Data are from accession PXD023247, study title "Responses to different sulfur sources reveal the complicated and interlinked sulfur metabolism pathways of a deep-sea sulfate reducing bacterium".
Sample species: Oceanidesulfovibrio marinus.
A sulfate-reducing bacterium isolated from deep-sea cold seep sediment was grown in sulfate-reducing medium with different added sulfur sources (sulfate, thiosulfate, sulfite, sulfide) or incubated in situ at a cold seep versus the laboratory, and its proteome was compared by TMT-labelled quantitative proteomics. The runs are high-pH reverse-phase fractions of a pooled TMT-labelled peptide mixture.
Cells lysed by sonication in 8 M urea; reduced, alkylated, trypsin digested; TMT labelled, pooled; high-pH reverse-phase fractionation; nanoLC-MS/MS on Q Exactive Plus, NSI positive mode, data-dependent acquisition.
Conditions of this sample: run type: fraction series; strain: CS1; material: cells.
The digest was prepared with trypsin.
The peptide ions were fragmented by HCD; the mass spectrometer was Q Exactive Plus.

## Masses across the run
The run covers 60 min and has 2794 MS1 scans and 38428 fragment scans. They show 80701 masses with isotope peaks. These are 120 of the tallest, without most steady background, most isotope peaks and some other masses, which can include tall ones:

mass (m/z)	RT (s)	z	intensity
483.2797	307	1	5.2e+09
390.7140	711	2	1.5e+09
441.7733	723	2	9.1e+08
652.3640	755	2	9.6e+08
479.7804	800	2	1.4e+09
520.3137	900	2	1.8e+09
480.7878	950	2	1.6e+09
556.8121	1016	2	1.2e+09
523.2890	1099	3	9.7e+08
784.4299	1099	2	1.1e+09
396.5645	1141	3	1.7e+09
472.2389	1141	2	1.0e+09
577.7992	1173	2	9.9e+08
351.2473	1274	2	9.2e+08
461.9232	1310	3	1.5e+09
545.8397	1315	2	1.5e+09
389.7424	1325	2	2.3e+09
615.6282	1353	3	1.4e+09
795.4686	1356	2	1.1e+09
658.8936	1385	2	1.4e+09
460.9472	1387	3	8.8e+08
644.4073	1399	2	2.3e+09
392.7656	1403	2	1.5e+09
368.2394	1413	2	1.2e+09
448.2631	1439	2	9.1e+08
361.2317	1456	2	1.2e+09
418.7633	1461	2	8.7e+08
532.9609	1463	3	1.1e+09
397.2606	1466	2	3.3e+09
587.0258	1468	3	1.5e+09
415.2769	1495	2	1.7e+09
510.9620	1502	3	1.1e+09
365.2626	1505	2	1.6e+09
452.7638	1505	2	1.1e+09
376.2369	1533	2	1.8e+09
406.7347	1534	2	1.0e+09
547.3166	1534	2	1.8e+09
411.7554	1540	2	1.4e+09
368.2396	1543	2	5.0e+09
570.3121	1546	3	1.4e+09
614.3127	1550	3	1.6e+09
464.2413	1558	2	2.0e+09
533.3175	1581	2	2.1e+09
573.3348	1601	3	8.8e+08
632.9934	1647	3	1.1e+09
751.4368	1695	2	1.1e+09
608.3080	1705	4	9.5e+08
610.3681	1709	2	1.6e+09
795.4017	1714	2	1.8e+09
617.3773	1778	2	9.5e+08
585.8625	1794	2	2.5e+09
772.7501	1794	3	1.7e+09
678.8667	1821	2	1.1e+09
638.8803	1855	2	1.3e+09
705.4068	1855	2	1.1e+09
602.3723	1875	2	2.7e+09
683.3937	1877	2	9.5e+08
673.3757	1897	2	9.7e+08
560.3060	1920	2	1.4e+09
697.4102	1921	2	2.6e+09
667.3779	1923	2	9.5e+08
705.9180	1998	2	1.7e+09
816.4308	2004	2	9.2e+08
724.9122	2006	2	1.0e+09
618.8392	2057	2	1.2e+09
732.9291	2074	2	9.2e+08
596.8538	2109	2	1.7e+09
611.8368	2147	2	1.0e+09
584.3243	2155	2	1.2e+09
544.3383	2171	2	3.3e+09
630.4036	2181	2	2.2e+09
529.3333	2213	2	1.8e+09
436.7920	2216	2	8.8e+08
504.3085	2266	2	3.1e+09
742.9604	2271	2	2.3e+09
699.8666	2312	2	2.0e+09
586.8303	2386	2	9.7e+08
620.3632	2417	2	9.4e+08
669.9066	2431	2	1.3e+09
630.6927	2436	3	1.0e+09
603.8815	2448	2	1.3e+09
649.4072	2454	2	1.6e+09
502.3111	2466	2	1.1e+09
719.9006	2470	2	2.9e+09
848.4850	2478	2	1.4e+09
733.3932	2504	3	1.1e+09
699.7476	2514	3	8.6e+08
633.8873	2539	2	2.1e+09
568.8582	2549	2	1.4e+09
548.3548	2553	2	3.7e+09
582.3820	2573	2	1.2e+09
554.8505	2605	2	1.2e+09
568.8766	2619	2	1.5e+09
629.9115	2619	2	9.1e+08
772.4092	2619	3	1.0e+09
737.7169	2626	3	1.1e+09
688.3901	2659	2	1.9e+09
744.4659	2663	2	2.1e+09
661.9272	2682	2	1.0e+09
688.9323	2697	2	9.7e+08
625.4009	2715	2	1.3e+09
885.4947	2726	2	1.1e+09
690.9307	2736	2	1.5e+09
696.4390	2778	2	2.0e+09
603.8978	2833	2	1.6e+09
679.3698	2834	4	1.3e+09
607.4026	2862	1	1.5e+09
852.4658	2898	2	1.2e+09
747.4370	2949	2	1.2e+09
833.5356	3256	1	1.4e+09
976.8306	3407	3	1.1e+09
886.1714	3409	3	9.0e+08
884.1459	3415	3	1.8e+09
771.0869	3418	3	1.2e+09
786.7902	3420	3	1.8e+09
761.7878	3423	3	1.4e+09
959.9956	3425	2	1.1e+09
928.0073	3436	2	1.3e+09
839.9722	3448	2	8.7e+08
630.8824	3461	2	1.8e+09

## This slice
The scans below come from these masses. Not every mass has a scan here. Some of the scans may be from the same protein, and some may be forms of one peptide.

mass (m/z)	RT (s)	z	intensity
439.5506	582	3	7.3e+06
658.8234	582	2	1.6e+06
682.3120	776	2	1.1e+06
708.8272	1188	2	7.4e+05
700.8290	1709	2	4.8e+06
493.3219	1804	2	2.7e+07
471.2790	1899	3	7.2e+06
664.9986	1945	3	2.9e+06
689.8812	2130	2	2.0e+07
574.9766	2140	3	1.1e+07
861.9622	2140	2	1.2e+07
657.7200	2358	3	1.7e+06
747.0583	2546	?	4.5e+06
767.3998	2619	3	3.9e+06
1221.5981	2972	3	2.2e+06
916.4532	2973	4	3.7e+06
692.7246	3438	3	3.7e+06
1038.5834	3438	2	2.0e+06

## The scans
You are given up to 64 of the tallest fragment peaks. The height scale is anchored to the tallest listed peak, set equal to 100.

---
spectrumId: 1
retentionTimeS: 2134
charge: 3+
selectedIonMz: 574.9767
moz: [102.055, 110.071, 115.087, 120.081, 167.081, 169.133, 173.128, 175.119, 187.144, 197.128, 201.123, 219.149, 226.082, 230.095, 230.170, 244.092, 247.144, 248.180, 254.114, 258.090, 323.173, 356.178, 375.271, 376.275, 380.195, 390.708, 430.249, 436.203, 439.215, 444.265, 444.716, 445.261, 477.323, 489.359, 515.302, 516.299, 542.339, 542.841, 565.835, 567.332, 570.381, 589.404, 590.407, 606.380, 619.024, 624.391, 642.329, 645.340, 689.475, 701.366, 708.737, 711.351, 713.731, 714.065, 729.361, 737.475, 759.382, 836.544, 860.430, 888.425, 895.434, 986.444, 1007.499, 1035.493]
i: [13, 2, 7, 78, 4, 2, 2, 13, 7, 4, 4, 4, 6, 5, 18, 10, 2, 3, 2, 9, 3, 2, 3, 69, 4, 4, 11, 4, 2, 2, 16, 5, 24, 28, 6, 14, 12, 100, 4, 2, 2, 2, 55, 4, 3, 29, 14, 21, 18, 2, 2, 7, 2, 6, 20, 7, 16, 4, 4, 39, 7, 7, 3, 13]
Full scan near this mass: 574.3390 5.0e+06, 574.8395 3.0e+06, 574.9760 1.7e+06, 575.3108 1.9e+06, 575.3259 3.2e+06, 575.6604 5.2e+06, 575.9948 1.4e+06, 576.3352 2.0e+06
Putative peptide: (+229.16)-AEPDSPC(+57.02)IFTK(+229.16) (near certain, 99%)
From: Phosphoribosylformylglycinamidine synthase subunit PurQ (E8L03_03400, A0ABX6NBR0)
Peak annotations: [(120.081, "imm(F)"), (376.275, "y1"), (624.391, "y3"), (477.323, "y2"), (729.361, "b5"), (230.170, "whole tag"), (642.329, "b4"), (102.055, "imm(E)"), (430.249, "b2"), (711.351, "b5-H2O"), (986.444, "b7"), (737.475, "y4"), (606.380, "y3-H2O"), (701.366, "a5")]
Likely also present: (+229.16)-TNAENEFVTIK(+229.16) [z=3] - b2 445.261, y2 489.359, b3 516.299, y3 590.407, b4 645.340, y4 689.475, b5 759.382, y5 836.544, b6 888.425, b7 1035.493

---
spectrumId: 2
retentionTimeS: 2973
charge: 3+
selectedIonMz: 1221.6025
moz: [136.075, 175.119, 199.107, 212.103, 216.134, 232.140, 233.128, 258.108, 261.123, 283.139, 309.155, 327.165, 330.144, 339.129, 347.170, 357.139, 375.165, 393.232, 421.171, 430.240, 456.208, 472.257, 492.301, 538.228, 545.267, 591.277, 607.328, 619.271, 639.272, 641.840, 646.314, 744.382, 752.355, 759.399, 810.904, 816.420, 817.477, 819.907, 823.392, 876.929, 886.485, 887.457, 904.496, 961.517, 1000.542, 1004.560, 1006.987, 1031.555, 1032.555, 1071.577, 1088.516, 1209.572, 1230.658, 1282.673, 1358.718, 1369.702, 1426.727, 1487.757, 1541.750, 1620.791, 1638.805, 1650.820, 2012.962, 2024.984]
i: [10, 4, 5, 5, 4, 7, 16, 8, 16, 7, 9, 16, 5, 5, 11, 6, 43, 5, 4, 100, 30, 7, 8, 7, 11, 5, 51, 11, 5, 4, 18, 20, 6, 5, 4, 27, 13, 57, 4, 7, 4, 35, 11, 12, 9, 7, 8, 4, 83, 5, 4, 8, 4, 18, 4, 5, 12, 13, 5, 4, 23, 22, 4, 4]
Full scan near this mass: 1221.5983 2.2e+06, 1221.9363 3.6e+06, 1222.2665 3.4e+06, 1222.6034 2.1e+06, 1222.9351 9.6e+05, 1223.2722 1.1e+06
Putative peptide: (+229.16)-YVDPLSGAPTQEYPYNPN(+0.98)GSPNAIAGLTDPTGR (very likely, 90%)
From: Phosphoribosylformylglycinamidine synthase subunit PurQ (E8L03_03400, A0ABX6NBR0)
Peak annotations: [(430.240, "y4"), (1032.555, "b8"), (819.907, "y17++"), (607.328, "b3"), (375.165, "int PYN"), (887.457, "y9"), (456.208, "int PTQE"), (816.420, "y8"), (1638.805, "y17"), (1650.820, "b13"), (1282.673, "y13"), (646.314, "y6"), (233.128, "int YP-CO"), (327.165, "int PTQ"), (261.123, "int YP"), (1487.757, "b12"), (961.517, "b7"), (1426.727, "y15"), (545.267, "y5"), (904.496, "b6"), (619.271, "int PTQEY"), (136.075, "imm(Y)"), (1000.542, "y10"), (309.155, "int PTQ-H2O"), (258.108, "int QE"), (1006.987, "y20++"), (492.301, "b2"), (1004.560, "a8"), (538.228, "int YPYN"), (232.140, "y2"), (283.139, "int PNA"), (876.929, "y18++"), (357.139, "int PN(+0.98)GS"), (393.232, "b1"), (1541.750, "y16"), (1071.577, "y11"), (212.103, "int NP"), (1369.702, "y14"), (759.399, "y7"), (199.107, "int PT"), (2012.962, "y20"), (175.119, "y1"), (1230.658, "b10"), (2024.984, "b16"), (1088.516, "y21++"), (421.171, "int QEY"), (1358.718, "b11"), (641.840, "y13++"), (886.485, "b6-H2O"), (810.904, "y17-H2O++"), (1620.791, "y17-H2O")]

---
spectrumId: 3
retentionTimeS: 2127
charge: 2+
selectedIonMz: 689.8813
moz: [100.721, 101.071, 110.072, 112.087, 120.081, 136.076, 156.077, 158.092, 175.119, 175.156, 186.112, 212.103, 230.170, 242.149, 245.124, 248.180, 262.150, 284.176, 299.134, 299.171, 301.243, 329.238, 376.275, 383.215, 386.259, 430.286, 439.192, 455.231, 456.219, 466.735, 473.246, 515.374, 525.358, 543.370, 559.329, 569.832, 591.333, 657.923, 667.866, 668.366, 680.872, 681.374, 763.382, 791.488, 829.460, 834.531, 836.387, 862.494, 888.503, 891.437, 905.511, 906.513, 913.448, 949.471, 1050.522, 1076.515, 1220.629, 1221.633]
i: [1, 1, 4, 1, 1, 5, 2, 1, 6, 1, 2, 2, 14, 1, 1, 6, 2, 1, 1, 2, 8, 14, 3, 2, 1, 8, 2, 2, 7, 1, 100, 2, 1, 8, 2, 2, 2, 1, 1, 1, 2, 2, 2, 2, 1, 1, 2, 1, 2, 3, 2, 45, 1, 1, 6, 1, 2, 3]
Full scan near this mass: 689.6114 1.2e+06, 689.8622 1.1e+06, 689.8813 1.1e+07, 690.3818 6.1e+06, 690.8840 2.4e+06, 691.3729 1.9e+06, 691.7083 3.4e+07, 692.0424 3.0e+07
Putative peptide: (+229.16)-VTIFTDPNSR (near certain, 99%)
From: FdhD protein (E8L03_11305, A0ABX6NIN5)
Peak annotations: [(473.246, "y4"), (906.513, "b6"), (230.170, "whole tag"), (329.238, "b1"), (430.286, "b2"), (543.370, "b3"), (301.243, "a1"), (456.219, "y4-NH3"), (175.119, "y1"), (1050.522, "y9"), (212.103, "int PN"), (791.488, "b5"), (836.387, "y7"), (888.503, "b6-H2O"), (681.374, "precursor-H2O++ iso1"), (680.872, "precursor-H2O++"), (515.374, "a3"), (262.150, "y2"), (455.231, "y4-H2O"), (158.092, "y1-NH3"), (949.471, "y8"), (120.081, "imm(F)"), (245.124, "y2-NH3"), (299.134, "int PNS"), (112.087, "imm(R-NH3)"), (525.358, "b3-H2O")]
Likely also present: (+229.16)-DFVGDQVYSNLTDHAR [z=3] - y3 383.215, b3 591.333, b5 763.382, b6 891.437, y8 913.448, y9 1076.515

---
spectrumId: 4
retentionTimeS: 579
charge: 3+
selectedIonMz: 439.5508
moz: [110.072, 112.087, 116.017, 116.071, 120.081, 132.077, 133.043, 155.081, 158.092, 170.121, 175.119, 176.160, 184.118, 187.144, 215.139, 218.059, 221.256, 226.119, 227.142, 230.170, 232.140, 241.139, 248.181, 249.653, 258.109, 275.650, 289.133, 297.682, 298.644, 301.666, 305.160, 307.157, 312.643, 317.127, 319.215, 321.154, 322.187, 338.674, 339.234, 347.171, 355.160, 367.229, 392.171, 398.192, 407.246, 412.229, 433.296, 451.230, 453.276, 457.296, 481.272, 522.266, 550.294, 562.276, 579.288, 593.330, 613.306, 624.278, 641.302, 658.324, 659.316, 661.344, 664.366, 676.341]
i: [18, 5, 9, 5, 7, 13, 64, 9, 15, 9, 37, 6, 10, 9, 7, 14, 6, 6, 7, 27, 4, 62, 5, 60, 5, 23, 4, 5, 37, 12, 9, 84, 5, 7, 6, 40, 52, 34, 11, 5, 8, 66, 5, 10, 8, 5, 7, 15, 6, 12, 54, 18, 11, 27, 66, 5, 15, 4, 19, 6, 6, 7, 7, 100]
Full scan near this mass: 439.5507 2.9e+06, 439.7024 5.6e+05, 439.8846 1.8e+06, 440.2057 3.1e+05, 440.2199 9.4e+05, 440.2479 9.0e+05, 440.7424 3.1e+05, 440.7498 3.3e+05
Putative peptide: (+229.16)-HNC(+57.02)PGAEFR (near certain, 99%)
From: Methyltransferase domain-containing protein (E8L03_00625, A0ABX6ND65)
Peak annotations: [(676.341, "y6"), (367.229, "b1"), (579.288, "y5"), (133.043, "imm(C(cam))"), (241.139, "b2++"), (481.272, "b2"), (322.187, "y2"), (321.154, "b3++"), (175.119, "y1"), (338.674, "y6++"), (230.170, "whole tag"), (641.302, "b3"), (522.266, "y4"), (110.072, "imm(H)"), (451.230, "y3"), (158.092, "y1-NH3"), (613.306, "a3"), (339.234, "a1"), (398.192, "b5++"), (184.118, "b1++"), (305.160, "y2-NH3"), (155.081, "int PG"), (355.160, "int PGAE"), (120.081, "imm(F)"), (453.276, "a2"), (659.316, "y6-NH3"), (658.324, "y6-H2O"), (226.119, "y3++"), (312.643, "b3-NH3++"), (258.109, "int GAE"), (112.087, "imm(R-NH3)"), (624.278, "b3-NH3")]

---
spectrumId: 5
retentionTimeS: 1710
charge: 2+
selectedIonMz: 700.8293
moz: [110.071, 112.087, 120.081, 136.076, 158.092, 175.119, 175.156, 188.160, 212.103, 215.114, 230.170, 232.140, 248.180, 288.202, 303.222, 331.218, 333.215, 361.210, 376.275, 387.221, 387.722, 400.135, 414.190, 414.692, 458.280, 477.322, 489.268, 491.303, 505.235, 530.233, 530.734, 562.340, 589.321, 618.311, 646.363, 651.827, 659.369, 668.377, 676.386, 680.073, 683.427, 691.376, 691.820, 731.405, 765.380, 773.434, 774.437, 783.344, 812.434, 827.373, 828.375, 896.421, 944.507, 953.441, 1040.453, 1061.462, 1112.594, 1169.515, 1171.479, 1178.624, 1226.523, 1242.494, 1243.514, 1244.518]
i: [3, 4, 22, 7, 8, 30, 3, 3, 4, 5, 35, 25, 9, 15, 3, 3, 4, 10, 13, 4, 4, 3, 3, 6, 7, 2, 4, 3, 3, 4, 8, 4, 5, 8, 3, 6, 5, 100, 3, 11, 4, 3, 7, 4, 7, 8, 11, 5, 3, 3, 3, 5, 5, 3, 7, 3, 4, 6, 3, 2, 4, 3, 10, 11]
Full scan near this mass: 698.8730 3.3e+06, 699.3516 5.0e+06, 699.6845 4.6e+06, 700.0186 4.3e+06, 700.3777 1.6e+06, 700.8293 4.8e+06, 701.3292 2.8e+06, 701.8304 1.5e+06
Putative peptide: (+229.16)-MQEFMGSEGR (near certain, 99%)
From: FdhD protein (E8L03_11305, A0ABX6NIN5)
Peak annotations: [(230.170, "whole tag"), (175.119, "y1"), (232.140, "y2"), (120.081, "imm(F)"), (361.210, "b1"), (158.092, "y1-NH3"), (618.311, "b3"), (1040.453, "y9"), (765.380, "b4"), (691.820, "precursor-H2O++"), (1169.515, "b8"), (783.344, "y7"), (215.114, "y2-NH3"), (896.421, "b5"), (333.215, "a1"), (489.268, "b2"), (112.087, "imm(R-NH3)"), (953.441, "b6"), (505.235, "y5")]
Likely also present: (+229.16)-HDETDYSFVPNADK(+229.16) [z=3] - y1 376.275, y2 491.303, y3 562.340, y4 676.386, y5 773.434, b5 827.373

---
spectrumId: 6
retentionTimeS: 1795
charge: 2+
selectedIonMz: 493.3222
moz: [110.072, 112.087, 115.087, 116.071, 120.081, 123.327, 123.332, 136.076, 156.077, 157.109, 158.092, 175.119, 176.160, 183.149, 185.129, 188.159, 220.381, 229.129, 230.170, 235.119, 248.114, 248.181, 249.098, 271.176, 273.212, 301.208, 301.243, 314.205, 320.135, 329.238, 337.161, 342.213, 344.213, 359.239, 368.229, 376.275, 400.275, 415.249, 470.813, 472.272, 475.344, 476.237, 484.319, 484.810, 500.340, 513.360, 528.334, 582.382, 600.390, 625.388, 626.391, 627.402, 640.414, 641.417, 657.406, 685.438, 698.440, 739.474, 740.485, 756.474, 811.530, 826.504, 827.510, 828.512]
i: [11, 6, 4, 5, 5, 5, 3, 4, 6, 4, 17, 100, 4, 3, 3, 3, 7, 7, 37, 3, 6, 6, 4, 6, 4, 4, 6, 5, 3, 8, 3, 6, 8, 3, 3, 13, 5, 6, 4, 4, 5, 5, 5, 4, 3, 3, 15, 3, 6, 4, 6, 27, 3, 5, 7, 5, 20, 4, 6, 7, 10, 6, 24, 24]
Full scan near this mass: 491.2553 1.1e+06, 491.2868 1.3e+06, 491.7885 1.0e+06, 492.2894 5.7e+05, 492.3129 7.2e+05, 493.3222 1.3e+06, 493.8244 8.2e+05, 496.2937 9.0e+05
Putative peptide: (+229.16)-ANLVALR (very likely, 95%)
From: Phosphoribosylformylglycinamidine synthase subunit PurQ (E8L03_03400, A0ABX6NBR0)
Peak annotations: [(175.119, "y1"), (230.170, "whole tag"), (627.402, "b4"), (698.440, "b5"), (158.092, "y1-NH3"), (528.334, "b3"), (811.530, "b6"), (112.087, "imm(R-NH3)"), (342.213, "y3-NH3"), (415.249, "b2"), (271.176, "y2-NH3"), (685.438, "y6"), (484.319, "precursor-H2O++"), (157.109, "y1-H2O"), (301.208, "b1"), (484.810, "precursor-NH3++"), (273.212, "a1"), (500.340, "a3"), (185.129, "int AL"), (359.239, "y3")]

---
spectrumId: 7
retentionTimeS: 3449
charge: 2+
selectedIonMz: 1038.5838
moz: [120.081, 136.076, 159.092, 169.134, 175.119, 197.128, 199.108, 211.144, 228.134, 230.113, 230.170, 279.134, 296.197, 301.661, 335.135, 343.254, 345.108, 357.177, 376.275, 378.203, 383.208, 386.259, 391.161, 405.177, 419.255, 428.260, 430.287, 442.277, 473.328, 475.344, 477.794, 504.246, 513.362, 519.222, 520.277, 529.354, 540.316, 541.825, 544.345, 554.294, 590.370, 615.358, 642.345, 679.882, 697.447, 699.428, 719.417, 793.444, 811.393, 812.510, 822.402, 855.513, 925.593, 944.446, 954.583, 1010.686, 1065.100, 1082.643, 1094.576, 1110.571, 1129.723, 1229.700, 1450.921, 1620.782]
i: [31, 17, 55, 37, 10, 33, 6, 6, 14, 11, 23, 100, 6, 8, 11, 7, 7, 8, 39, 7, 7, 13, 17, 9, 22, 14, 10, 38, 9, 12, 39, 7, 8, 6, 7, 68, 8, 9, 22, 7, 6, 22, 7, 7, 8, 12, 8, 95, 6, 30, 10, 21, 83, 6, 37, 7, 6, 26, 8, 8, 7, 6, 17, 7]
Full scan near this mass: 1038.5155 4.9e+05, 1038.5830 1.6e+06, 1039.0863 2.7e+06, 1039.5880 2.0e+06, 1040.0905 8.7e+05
Putative peptide: (+229.16)-SLVPASAVQFENLLVPY (near certain, 98%)
From: Maltokinase (treS, A0ABX6NFE5)
Peak annotations: [(279.134, "y2"), (529.354, "b3"), (954.583, "b8"), (120.081, "imm(F)"), (1082.643, "b9"), (230.170, "whole tag"), (855.513, "b7"), (391.161, "int FEN"), (136.076, "imm(Y)"), (230.113, "int ASA"), (430.287, "b2"), (405.177, "int QFE"), (697.447, "b5"), (357.177, "int ENL"), (504.246, "int VQFE"), (554.294, "int PASAVQ"), (378.203, "y3"), (519.222, "int QFEN"), (1229.700, "b10")]

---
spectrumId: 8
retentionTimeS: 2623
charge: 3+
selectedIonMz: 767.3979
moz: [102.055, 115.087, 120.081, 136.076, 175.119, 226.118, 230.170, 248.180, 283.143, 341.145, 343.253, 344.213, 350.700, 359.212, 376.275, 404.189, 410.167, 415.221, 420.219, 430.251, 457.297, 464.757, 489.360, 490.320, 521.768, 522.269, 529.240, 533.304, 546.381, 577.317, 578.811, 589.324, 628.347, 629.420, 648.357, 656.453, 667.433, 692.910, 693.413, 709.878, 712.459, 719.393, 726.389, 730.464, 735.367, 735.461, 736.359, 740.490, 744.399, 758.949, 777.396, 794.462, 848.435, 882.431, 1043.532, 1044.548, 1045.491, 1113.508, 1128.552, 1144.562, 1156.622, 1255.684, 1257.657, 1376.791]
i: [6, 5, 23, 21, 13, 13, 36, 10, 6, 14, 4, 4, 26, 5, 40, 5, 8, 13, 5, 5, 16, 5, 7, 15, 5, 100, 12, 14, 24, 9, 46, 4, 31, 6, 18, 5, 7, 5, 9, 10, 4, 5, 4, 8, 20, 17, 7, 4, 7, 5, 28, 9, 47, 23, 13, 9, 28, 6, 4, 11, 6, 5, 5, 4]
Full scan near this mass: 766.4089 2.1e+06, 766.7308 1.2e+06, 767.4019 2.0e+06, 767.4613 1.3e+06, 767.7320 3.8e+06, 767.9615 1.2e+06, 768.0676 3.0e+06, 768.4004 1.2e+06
Putative peptide: (+229.16)-RAGADEVDIVYFSDLTSGR (near certain, 99%)
From: Phosphoribosylformylglycinamidine synthase subunit PurQ (E8L03_03400, A0ABX6NBR0)
Peak annotations: [(522.269, "b8++"), (578.811, "b9++"), (230.170, "whole tag"), (628.347, "b10++"), (1045.491, "y9"), (350.700, "b5++"), (882.431, "y8"), (120.081, "imm(F)"), (136.076, "imm(Y)"), (735.367, "y7"), (533.304, "y5"), (415.221, "b6++"), (175.119, "y1"), (1043.532, "b8"), (1144.562, "y10"), (709.878, "b11++"), (1156.622, "b9"), (102.055, "imm(E)"), (420.219, "y4"), (1255.684, "b10"), (464.757, "b7++"), (1257.657, "y11")]

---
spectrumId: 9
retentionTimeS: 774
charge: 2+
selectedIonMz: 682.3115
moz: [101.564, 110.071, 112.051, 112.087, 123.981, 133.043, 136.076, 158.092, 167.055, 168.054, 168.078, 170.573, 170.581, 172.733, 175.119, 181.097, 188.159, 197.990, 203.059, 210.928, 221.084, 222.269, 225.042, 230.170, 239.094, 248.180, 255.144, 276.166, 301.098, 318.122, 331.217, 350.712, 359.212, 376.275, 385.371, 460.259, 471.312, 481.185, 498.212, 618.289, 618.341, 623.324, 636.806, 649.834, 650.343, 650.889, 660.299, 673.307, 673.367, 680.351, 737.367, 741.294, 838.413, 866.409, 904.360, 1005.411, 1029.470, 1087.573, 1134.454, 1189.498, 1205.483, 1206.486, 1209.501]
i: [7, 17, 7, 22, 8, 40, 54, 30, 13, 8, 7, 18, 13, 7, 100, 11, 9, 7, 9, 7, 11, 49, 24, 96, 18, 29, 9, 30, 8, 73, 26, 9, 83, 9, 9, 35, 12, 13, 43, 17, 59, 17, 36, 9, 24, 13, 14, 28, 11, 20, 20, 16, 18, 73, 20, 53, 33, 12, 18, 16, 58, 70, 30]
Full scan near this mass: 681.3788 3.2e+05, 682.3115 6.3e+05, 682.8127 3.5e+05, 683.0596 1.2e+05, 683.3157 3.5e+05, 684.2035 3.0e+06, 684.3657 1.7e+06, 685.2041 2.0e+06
Putative peptide: (+229.16)-ETYGGEYC(+57.02)R (near certain, 99%)
From: Methyltransferase domain-containing protein (E8L03_00625, A0ABX6ND65)
Peak annotations: [(175.119, "y1"), (230.170, "whole tag"), (359.212, "b1"), (866.409, "b6"), (318.122, "y2-NH3"), (136.076, "imm(Y)"), (1005.411, "y8"), (498.212, "y3"), (133.043, "imm(C(cam))"), (460.259, "b2"), (1029.470, "b7"), (158.092, "y1-NH3"), (673.307, "precursor-H2O++"), (331.217, "a1"), (112.087, "imm(R-NH3)"), (737.367, "b5"), (680.351, "b4"), (904.360, "y7"), (838.413, "a6"), (623.324, "b3"), (741.294, "y6"), (1189.498, "b8"), (481.185, "y3-NH3")]

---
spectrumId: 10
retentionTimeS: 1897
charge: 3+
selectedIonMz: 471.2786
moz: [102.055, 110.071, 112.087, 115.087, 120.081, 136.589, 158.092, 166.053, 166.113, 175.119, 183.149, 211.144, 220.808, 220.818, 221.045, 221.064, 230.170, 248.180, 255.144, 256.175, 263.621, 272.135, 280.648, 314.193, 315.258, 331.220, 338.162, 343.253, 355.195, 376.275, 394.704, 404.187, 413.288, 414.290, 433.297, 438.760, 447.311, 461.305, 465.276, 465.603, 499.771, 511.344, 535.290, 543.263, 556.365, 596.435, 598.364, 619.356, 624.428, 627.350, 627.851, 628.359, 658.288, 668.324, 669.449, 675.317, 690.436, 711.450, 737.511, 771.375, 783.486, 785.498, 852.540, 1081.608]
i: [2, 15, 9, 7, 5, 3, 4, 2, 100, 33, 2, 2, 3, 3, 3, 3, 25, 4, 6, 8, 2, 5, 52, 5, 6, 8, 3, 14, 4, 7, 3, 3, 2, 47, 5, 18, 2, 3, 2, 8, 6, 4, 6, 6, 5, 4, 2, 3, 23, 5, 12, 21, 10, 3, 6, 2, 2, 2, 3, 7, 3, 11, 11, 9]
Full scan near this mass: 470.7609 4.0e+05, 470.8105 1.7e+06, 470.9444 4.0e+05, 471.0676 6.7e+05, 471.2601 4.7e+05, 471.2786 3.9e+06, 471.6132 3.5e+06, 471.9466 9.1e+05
Putative peptide: (+229.16)-LAPLLDNDRR (near certain, 99%)
From: Maltokinase (treS, A0ABX6NFE5)
Peak annotations: [(166.113, "y2++"), (280.648, "y4++"), (414.290, "b2"), (175.119, "y1"), (230.170, "whole tag"), (624.428, "b4"), (343.253, "b1"), (852.540, "b6"), (658.288, "y5-NH3"), (1081.608, "b8"), (112.087, "imm(R-NH3)"), (331.220, "y2"), (465.603, "precursor-NH3+++"), (771.375, "y6-NH3"), (499.771, "y8++"), (315.258, "a1"), (535.290, "y9++"), (543.263, "y4-NH3"), (272.135, "y4-NH3++"), (314.193, "y2-NH3"), (596.435, "a4"), (158.092, "y1-NH3"), (511.344, "b3"), (619.356, "b9++"), (394.704, "y6++"), (668.324, "int PLLDND"), (338.162, "y5++"), (737.511, "b5"), (183.149, "int PL-CO"), (465.276, "precursor-H2O+++"), (675.317, "y5"), (211.144, "int PL")]

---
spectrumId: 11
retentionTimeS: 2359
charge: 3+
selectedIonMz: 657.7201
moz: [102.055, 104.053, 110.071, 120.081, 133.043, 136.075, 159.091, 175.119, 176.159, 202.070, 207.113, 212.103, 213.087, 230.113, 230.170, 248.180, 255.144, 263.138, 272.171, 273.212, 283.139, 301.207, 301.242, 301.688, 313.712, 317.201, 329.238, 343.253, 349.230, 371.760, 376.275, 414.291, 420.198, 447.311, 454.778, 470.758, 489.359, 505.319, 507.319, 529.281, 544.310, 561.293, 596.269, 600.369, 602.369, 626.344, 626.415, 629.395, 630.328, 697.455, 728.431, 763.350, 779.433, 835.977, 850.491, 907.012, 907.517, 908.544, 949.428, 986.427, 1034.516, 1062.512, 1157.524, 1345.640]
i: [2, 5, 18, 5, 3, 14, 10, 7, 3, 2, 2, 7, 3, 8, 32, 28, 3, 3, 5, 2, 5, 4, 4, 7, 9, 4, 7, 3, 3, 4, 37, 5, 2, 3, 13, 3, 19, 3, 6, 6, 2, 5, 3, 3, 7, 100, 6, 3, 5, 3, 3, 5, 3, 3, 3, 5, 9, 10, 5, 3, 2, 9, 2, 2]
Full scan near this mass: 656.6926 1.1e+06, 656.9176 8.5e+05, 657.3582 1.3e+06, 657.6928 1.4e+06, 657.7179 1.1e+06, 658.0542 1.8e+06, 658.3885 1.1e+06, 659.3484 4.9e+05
Putative peptide: (+229.16)-ALWQTEAAELK(+229.16)PR (very likely, 90%)
From: Maltokinase (treS, A0ABX6NFE5)
Peak annotations: [(230.170, "whole tag"), (159.091, "imm(W)"), (175.119, "y1"), (507.319, "y7++"), (272.171, "y2"), (414.291, "b2"), (371.760, "y4++"), (301.207, "b1"), (779.433, "y11++"), (835.977, "y12++"), (600.369, "b3"), (728.431, "b4"), (255.144, "y2-NH3"), (850.491, "b11++"), (273.212, "a1"), (102.055, "imm(E)")]

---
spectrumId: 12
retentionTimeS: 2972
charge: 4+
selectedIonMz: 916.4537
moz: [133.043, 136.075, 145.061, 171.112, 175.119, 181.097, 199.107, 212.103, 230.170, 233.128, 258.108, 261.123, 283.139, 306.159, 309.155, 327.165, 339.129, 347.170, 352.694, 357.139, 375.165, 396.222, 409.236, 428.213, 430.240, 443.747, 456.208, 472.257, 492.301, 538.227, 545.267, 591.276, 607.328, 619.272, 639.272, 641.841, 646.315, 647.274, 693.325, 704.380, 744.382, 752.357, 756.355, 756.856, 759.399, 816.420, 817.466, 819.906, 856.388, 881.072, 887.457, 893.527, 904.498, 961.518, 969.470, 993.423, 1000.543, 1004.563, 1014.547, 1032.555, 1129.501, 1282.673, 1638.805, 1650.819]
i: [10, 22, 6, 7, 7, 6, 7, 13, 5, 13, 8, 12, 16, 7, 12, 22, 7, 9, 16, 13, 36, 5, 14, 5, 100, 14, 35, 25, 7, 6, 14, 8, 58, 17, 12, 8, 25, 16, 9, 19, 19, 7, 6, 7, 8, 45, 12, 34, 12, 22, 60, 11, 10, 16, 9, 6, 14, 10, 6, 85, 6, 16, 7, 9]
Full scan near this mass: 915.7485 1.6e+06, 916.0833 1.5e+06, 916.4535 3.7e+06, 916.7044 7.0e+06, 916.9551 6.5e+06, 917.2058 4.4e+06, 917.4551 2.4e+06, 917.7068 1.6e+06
The same neutral mass as scan 2, at another charge and at about the same time. The peaks in common include that scan's y7, y8, y9, y10, y13, y13++, y17 and y17++.
Putative peptide: (+229.16)-YVDPLSGAPTQEYPYNPN(+0.98)GSPNAIAGLTDPTGR (very likely, 90%)
From: Phosphoribosylformylglycinamidine synthase subunit PurQ (E8L03_03400, A0ABX6NBR0)
Peak annotations: [(430.240, "y4"), (1032.555, "b8"), (887.457, "y9"), (607.328, "b3"), (816.420, "y8"), (375.165, "int PYN"), (456.208, "int PTQE"), (819.906, "y17++"), (646.315, "y6"), (136.075, "imm(Y)"), (327.165, "int PTQ"), (704.380, "b4"), (619.272, "int PTQEY"), (283.139, "int PNA"), (961.518, "b7"), (1282.673, "y13"), (1000.543, "y10"), (545.267, "y5"), (357.139, "int PN(+0.98)GS"), (233.128, "int YP-CO"), (212.103, "int NP"), (261.123, "int YP"), (309.155, "int PTQ-H2O"), (817.466, "b5"), (1004.563, "a8"), (904.498, "b6"), (1650.819, "b13"), (641.841, "y13++"), (759.399, "y7"), (258.108, "int QE"), (175.119, "y1"), (199.107, "int PT"), (492.301, "b2"), (1638.805, "y17"), (171.112, "int GL"), (181.097, "int PT-H2O"), (538.227, "int YPYN"), (145.061, "int SG"), (1014.547, "b8-H2O"), (230.170, "whole tag"), (396.222, "int PNAI")]

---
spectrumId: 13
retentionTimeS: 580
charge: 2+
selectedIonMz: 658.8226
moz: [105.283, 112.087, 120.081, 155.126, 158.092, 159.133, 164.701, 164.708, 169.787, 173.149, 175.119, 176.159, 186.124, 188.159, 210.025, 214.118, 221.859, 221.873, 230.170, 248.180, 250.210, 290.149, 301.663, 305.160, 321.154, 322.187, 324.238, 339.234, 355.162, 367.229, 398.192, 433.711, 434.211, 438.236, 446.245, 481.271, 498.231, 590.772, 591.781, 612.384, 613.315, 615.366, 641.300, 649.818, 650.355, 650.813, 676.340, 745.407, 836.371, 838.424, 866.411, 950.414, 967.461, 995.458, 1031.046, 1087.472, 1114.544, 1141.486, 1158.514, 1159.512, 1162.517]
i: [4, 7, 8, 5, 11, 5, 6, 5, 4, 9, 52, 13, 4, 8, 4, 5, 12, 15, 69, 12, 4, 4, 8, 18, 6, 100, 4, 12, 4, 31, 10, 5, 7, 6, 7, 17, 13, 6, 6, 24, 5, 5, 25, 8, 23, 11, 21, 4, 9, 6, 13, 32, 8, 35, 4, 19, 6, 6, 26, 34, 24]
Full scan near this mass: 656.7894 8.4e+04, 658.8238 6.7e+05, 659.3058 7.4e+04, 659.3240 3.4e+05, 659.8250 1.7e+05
The same neutral mass as scan 4, at another charge and at about the same time. The peaks in common include scan 4's b1, b2, b3, b5++, y1, y2 and y6.
Putative peptide: (+229.16)-HNC(+57.02)PGAEFR (near certain, 99%)
From: Methyltransferase domain-containing protein (E8L03_00625, A0ABX6ND65)
Peak annotations: [(322.187, "y2"), (230.170, "whole tag"), (175.119, "y1"), (995.458, "b7"), (950.414, "y8"), (367.229, "b1"), (641.300, "b3"), (676.340, "y6"), (305.160, "y2-NH3"), (481.271, "b2"), (498.231, "b7++"), (866.411, "b6"), (339.234, "a1"), (158.092, "y1-NH3"), (398.192, "b5++"), (836.371, "y7"), (967.461, "a7"), (120.081, "imm(F)"), (649.818, "precursor-H2O++"), (112.087, "imm(R-NH3)"), (838.424, "a6"), (433.711, "b6++"), (290.149, "y5++"), (355.162, "int PGAE")]

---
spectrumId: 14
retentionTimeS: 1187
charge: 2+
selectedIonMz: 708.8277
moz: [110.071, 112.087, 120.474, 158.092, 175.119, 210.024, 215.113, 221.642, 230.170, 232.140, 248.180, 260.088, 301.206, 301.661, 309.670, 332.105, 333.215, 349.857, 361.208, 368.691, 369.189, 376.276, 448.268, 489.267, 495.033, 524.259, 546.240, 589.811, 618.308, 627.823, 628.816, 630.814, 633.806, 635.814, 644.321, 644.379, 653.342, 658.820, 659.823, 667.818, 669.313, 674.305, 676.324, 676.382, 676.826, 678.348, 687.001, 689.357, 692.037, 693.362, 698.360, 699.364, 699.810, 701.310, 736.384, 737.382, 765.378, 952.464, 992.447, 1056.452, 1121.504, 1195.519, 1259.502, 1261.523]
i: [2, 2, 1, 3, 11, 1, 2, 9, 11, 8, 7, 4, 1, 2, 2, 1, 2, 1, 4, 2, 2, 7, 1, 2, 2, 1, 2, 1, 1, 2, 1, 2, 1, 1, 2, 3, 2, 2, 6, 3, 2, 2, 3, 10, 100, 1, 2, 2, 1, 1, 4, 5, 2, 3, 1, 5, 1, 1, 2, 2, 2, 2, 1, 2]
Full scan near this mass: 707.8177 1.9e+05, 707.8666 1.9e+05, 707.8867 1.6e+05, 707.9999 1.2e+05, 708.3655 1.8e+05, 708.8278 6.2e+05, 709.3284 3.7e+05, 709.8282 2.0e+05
Against scan 5, the neutral mass is about 16.00 Da heavier. Recurring here: scan 5's b1, b2, b3, b4, y1 and y2.
Putative peptide: (+229.16)-MQEFM(+15.99)GSEGR (very likely, 90%)
From: FdhD protein (E8L03_11305, A0ABX6NIN5)
Peak annotations: [(676.826, "precursor-CH4SO++"), (230.170, "whole tag"), (175.119, "y1"), (232.140, "y2"), (737.382, "a4"), (361.208, "b1"), (158.092, "y1-NH3"), (215.113, "y2-NH3"), (489.267, "b2"), (112.087, "imm(R-NH3)"), (699.810, "precursor-H2O++"), (1056.452, "b7"), (333.215, "a1"), (1121.504, "b8-CH4SO"), (765.378, "b4"), (618.308, "b3")]

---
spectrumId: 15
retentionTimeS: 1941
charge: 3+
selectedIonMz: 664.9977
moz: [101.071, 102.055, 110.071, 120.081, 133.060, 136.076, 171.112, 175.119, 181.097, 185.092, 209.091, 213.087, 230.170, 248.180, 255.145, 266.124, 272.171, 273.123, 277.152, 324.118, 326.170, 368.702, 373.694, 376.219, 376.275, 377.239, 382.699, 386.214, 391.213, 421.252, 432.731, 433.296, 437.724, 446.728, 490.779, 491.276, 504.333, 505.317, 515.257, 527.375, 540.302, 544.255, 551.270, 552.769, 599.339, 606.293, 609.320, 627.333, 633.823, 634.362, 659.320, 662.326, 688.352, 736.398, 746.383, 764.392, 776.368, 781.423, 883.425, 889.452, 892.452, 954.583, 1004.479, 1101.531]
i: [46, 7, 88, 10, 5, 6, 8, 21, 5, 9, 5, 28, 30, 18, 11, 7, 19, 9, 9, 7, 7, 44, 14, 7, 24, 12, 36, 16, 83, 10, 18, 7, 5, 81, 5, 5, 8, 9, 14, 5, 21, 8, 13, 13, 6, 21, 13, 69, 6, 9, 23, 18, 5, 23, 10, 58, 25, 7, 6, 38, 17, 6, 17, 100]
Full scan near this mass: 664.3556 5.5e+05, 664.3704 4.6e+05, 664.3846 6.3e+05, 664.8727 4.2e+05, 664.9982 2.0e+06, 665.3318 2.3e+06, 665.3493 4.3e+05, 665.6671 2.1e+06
Putative peptide: (+229.16)-FYSHQPDLNFENPR (near certain, 99%)
From: Maltokinase (treS, A0ABX6NFE5)
Peak annotations: [(1101.531, "y9"), (110.071, "imm(H)"), (446.728, "b5++"), (627.333, "b3"), (764.392, "b4"), (101.071, "imm(Q)"), (889.452, "y7"), (382.699, "b4++"), (230.170, "whole tag"), (213.087, "int PD"), (776.368, "y6"), (736.398, "a4"), (659.320, "precursor-NH3+++"), (175.119, "y1"), (606.293, "y10-H2O++"), (540.302, "b2"), (272.171, "y2"), (662.326, "y5"), (892.452, "b5"), (1004.479, "y8"), (386.214, "y3"), (373.694, "b4-H2O++"), (515.257, "y4"), (551.270, "y9++"), (552.769, "b7++"), (377.239, "b1"), (255.145, "y2-NH3"), (746.383, "b4-H2O"), (120.081, "imm(F)"), (185.092, "int PD-CO"), (544.255, "b7-NH3++"), (102.055, "imm(E)"), (326.170, "int PDL"), (266.124, "int HQ"), (136.076, "imm(Y)"), (599.339, "a3"), (437.724, "b5-H2O++")]

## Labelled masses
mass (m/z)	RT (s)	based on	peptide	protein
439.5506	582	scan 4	(+229.16)-HNC(+57.02)PGAEFR	Methyltransferase domain-containing protein (A0ABX6ND65)
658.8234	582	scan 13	(+229.16)-HNC(+57.02)PGAEFR	Methyltransferase domain-containing protein (A0ABX6ND65)
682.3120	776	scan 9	(+229.16)-ETYGGEYC(+57.02)R	Methyltransferase domain-containing protein (A0ABX6ND65)
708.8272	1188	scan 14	(+229.16)-MQEFM(+15.99)GSEGR	FdhD protein (A0ABX6NIN5)
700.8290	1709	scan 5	(+229.16)-MQEFMGSEGR	FdhD protein (A0ABX6NIN5)
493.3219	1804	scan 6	(+229.16)-ANLVALR	Phosphoribosylformylglycinamidine synthase subunit PurQ (A0ABX6NBR0)
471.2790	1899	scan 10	(+229.16)-LAPLLDNDRR	treS
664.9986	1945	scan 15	(+229.16)-FYSHQPDLNFENPR	treS
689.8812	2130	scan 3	(+229.16)-VTIFTDPNSR	FdhD protein (A0ABX6NIN5)
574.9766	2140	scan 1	(+229.16)-AEPDSPC(+57.02)IFTK(+229.16)	Phosphoribosylformylglycinamidine synthase subunit PurQ (A0ABX6NBR0)
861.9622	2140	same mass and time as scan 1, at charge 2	(+229.16)-AEPDSPC(+57.02)IFTK(+229.16)	Phosphoribosylformylglycinamidine synthase subunit PurQ (A0ABX6NBR0)
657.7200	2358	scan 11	(+229.16)-ALWQTEAAELK(+229.16)PR	treS
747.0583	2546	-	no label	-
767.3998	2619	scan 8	(+229.16)-RAGADEVDIVYFSDLTSGR	Phosphoribosylformylglycinamidine synthase subunit PurQ (A0ABX6NBR0)
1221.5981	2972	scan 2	(+229.16)-YVDPLSGAPTQEYPYNPN(+0.98)GSPNAIAGLTDPTGR	Phosphoribosylformylglycinamidine synthase subunit PurQ (A0ABX6NBR0)
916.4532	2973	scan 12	(+229.16)-YVDPLSGAPTQEYPYNPN(+0.98)GSPNAIAGLTDPTGR	Phosphoribosylformylglycinamidine synthase subunit PurQ (A0ABX6NBR0)
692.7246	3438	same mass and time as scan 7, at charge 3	(+229.16)-SLVPASAVQFENLLVPY	treS
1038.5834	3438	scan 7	(+229.16)-SLVPASAVQFENLLVPY	treS

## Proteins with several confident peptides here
- Scans 1, 2, 6, 8 and 12: 4 peptides of Phosphoribosylformylglycinamidine synthase subunit PurQ (E8L03_03400, A0ABX6NBR0). These scans cover residues 26-44, 146-156 and 186-225 of its 273 residues.
- Scans 3, 5 and 14: 2 peptides of FdhD protein (E8L03_11305, A0ABX6NIN5). These scans cover residues 131-140 and 247-256 of its 262 residues.
- Scans 4, 9 and 13: 2 peptides of Methyltransferase domain-containing protein (E8L03_00625, A0ABX6ND65). These scans cover residues 104-112 and 190-198 of its 243 residues.
- Scans 7, 10, 11 and 15: 4 peptides of Maltokinase (treS, A0ABX6NFE5). These scans cover residues 178-191, 357-366, 730-742 and 1069-1085 of its 1118 residues.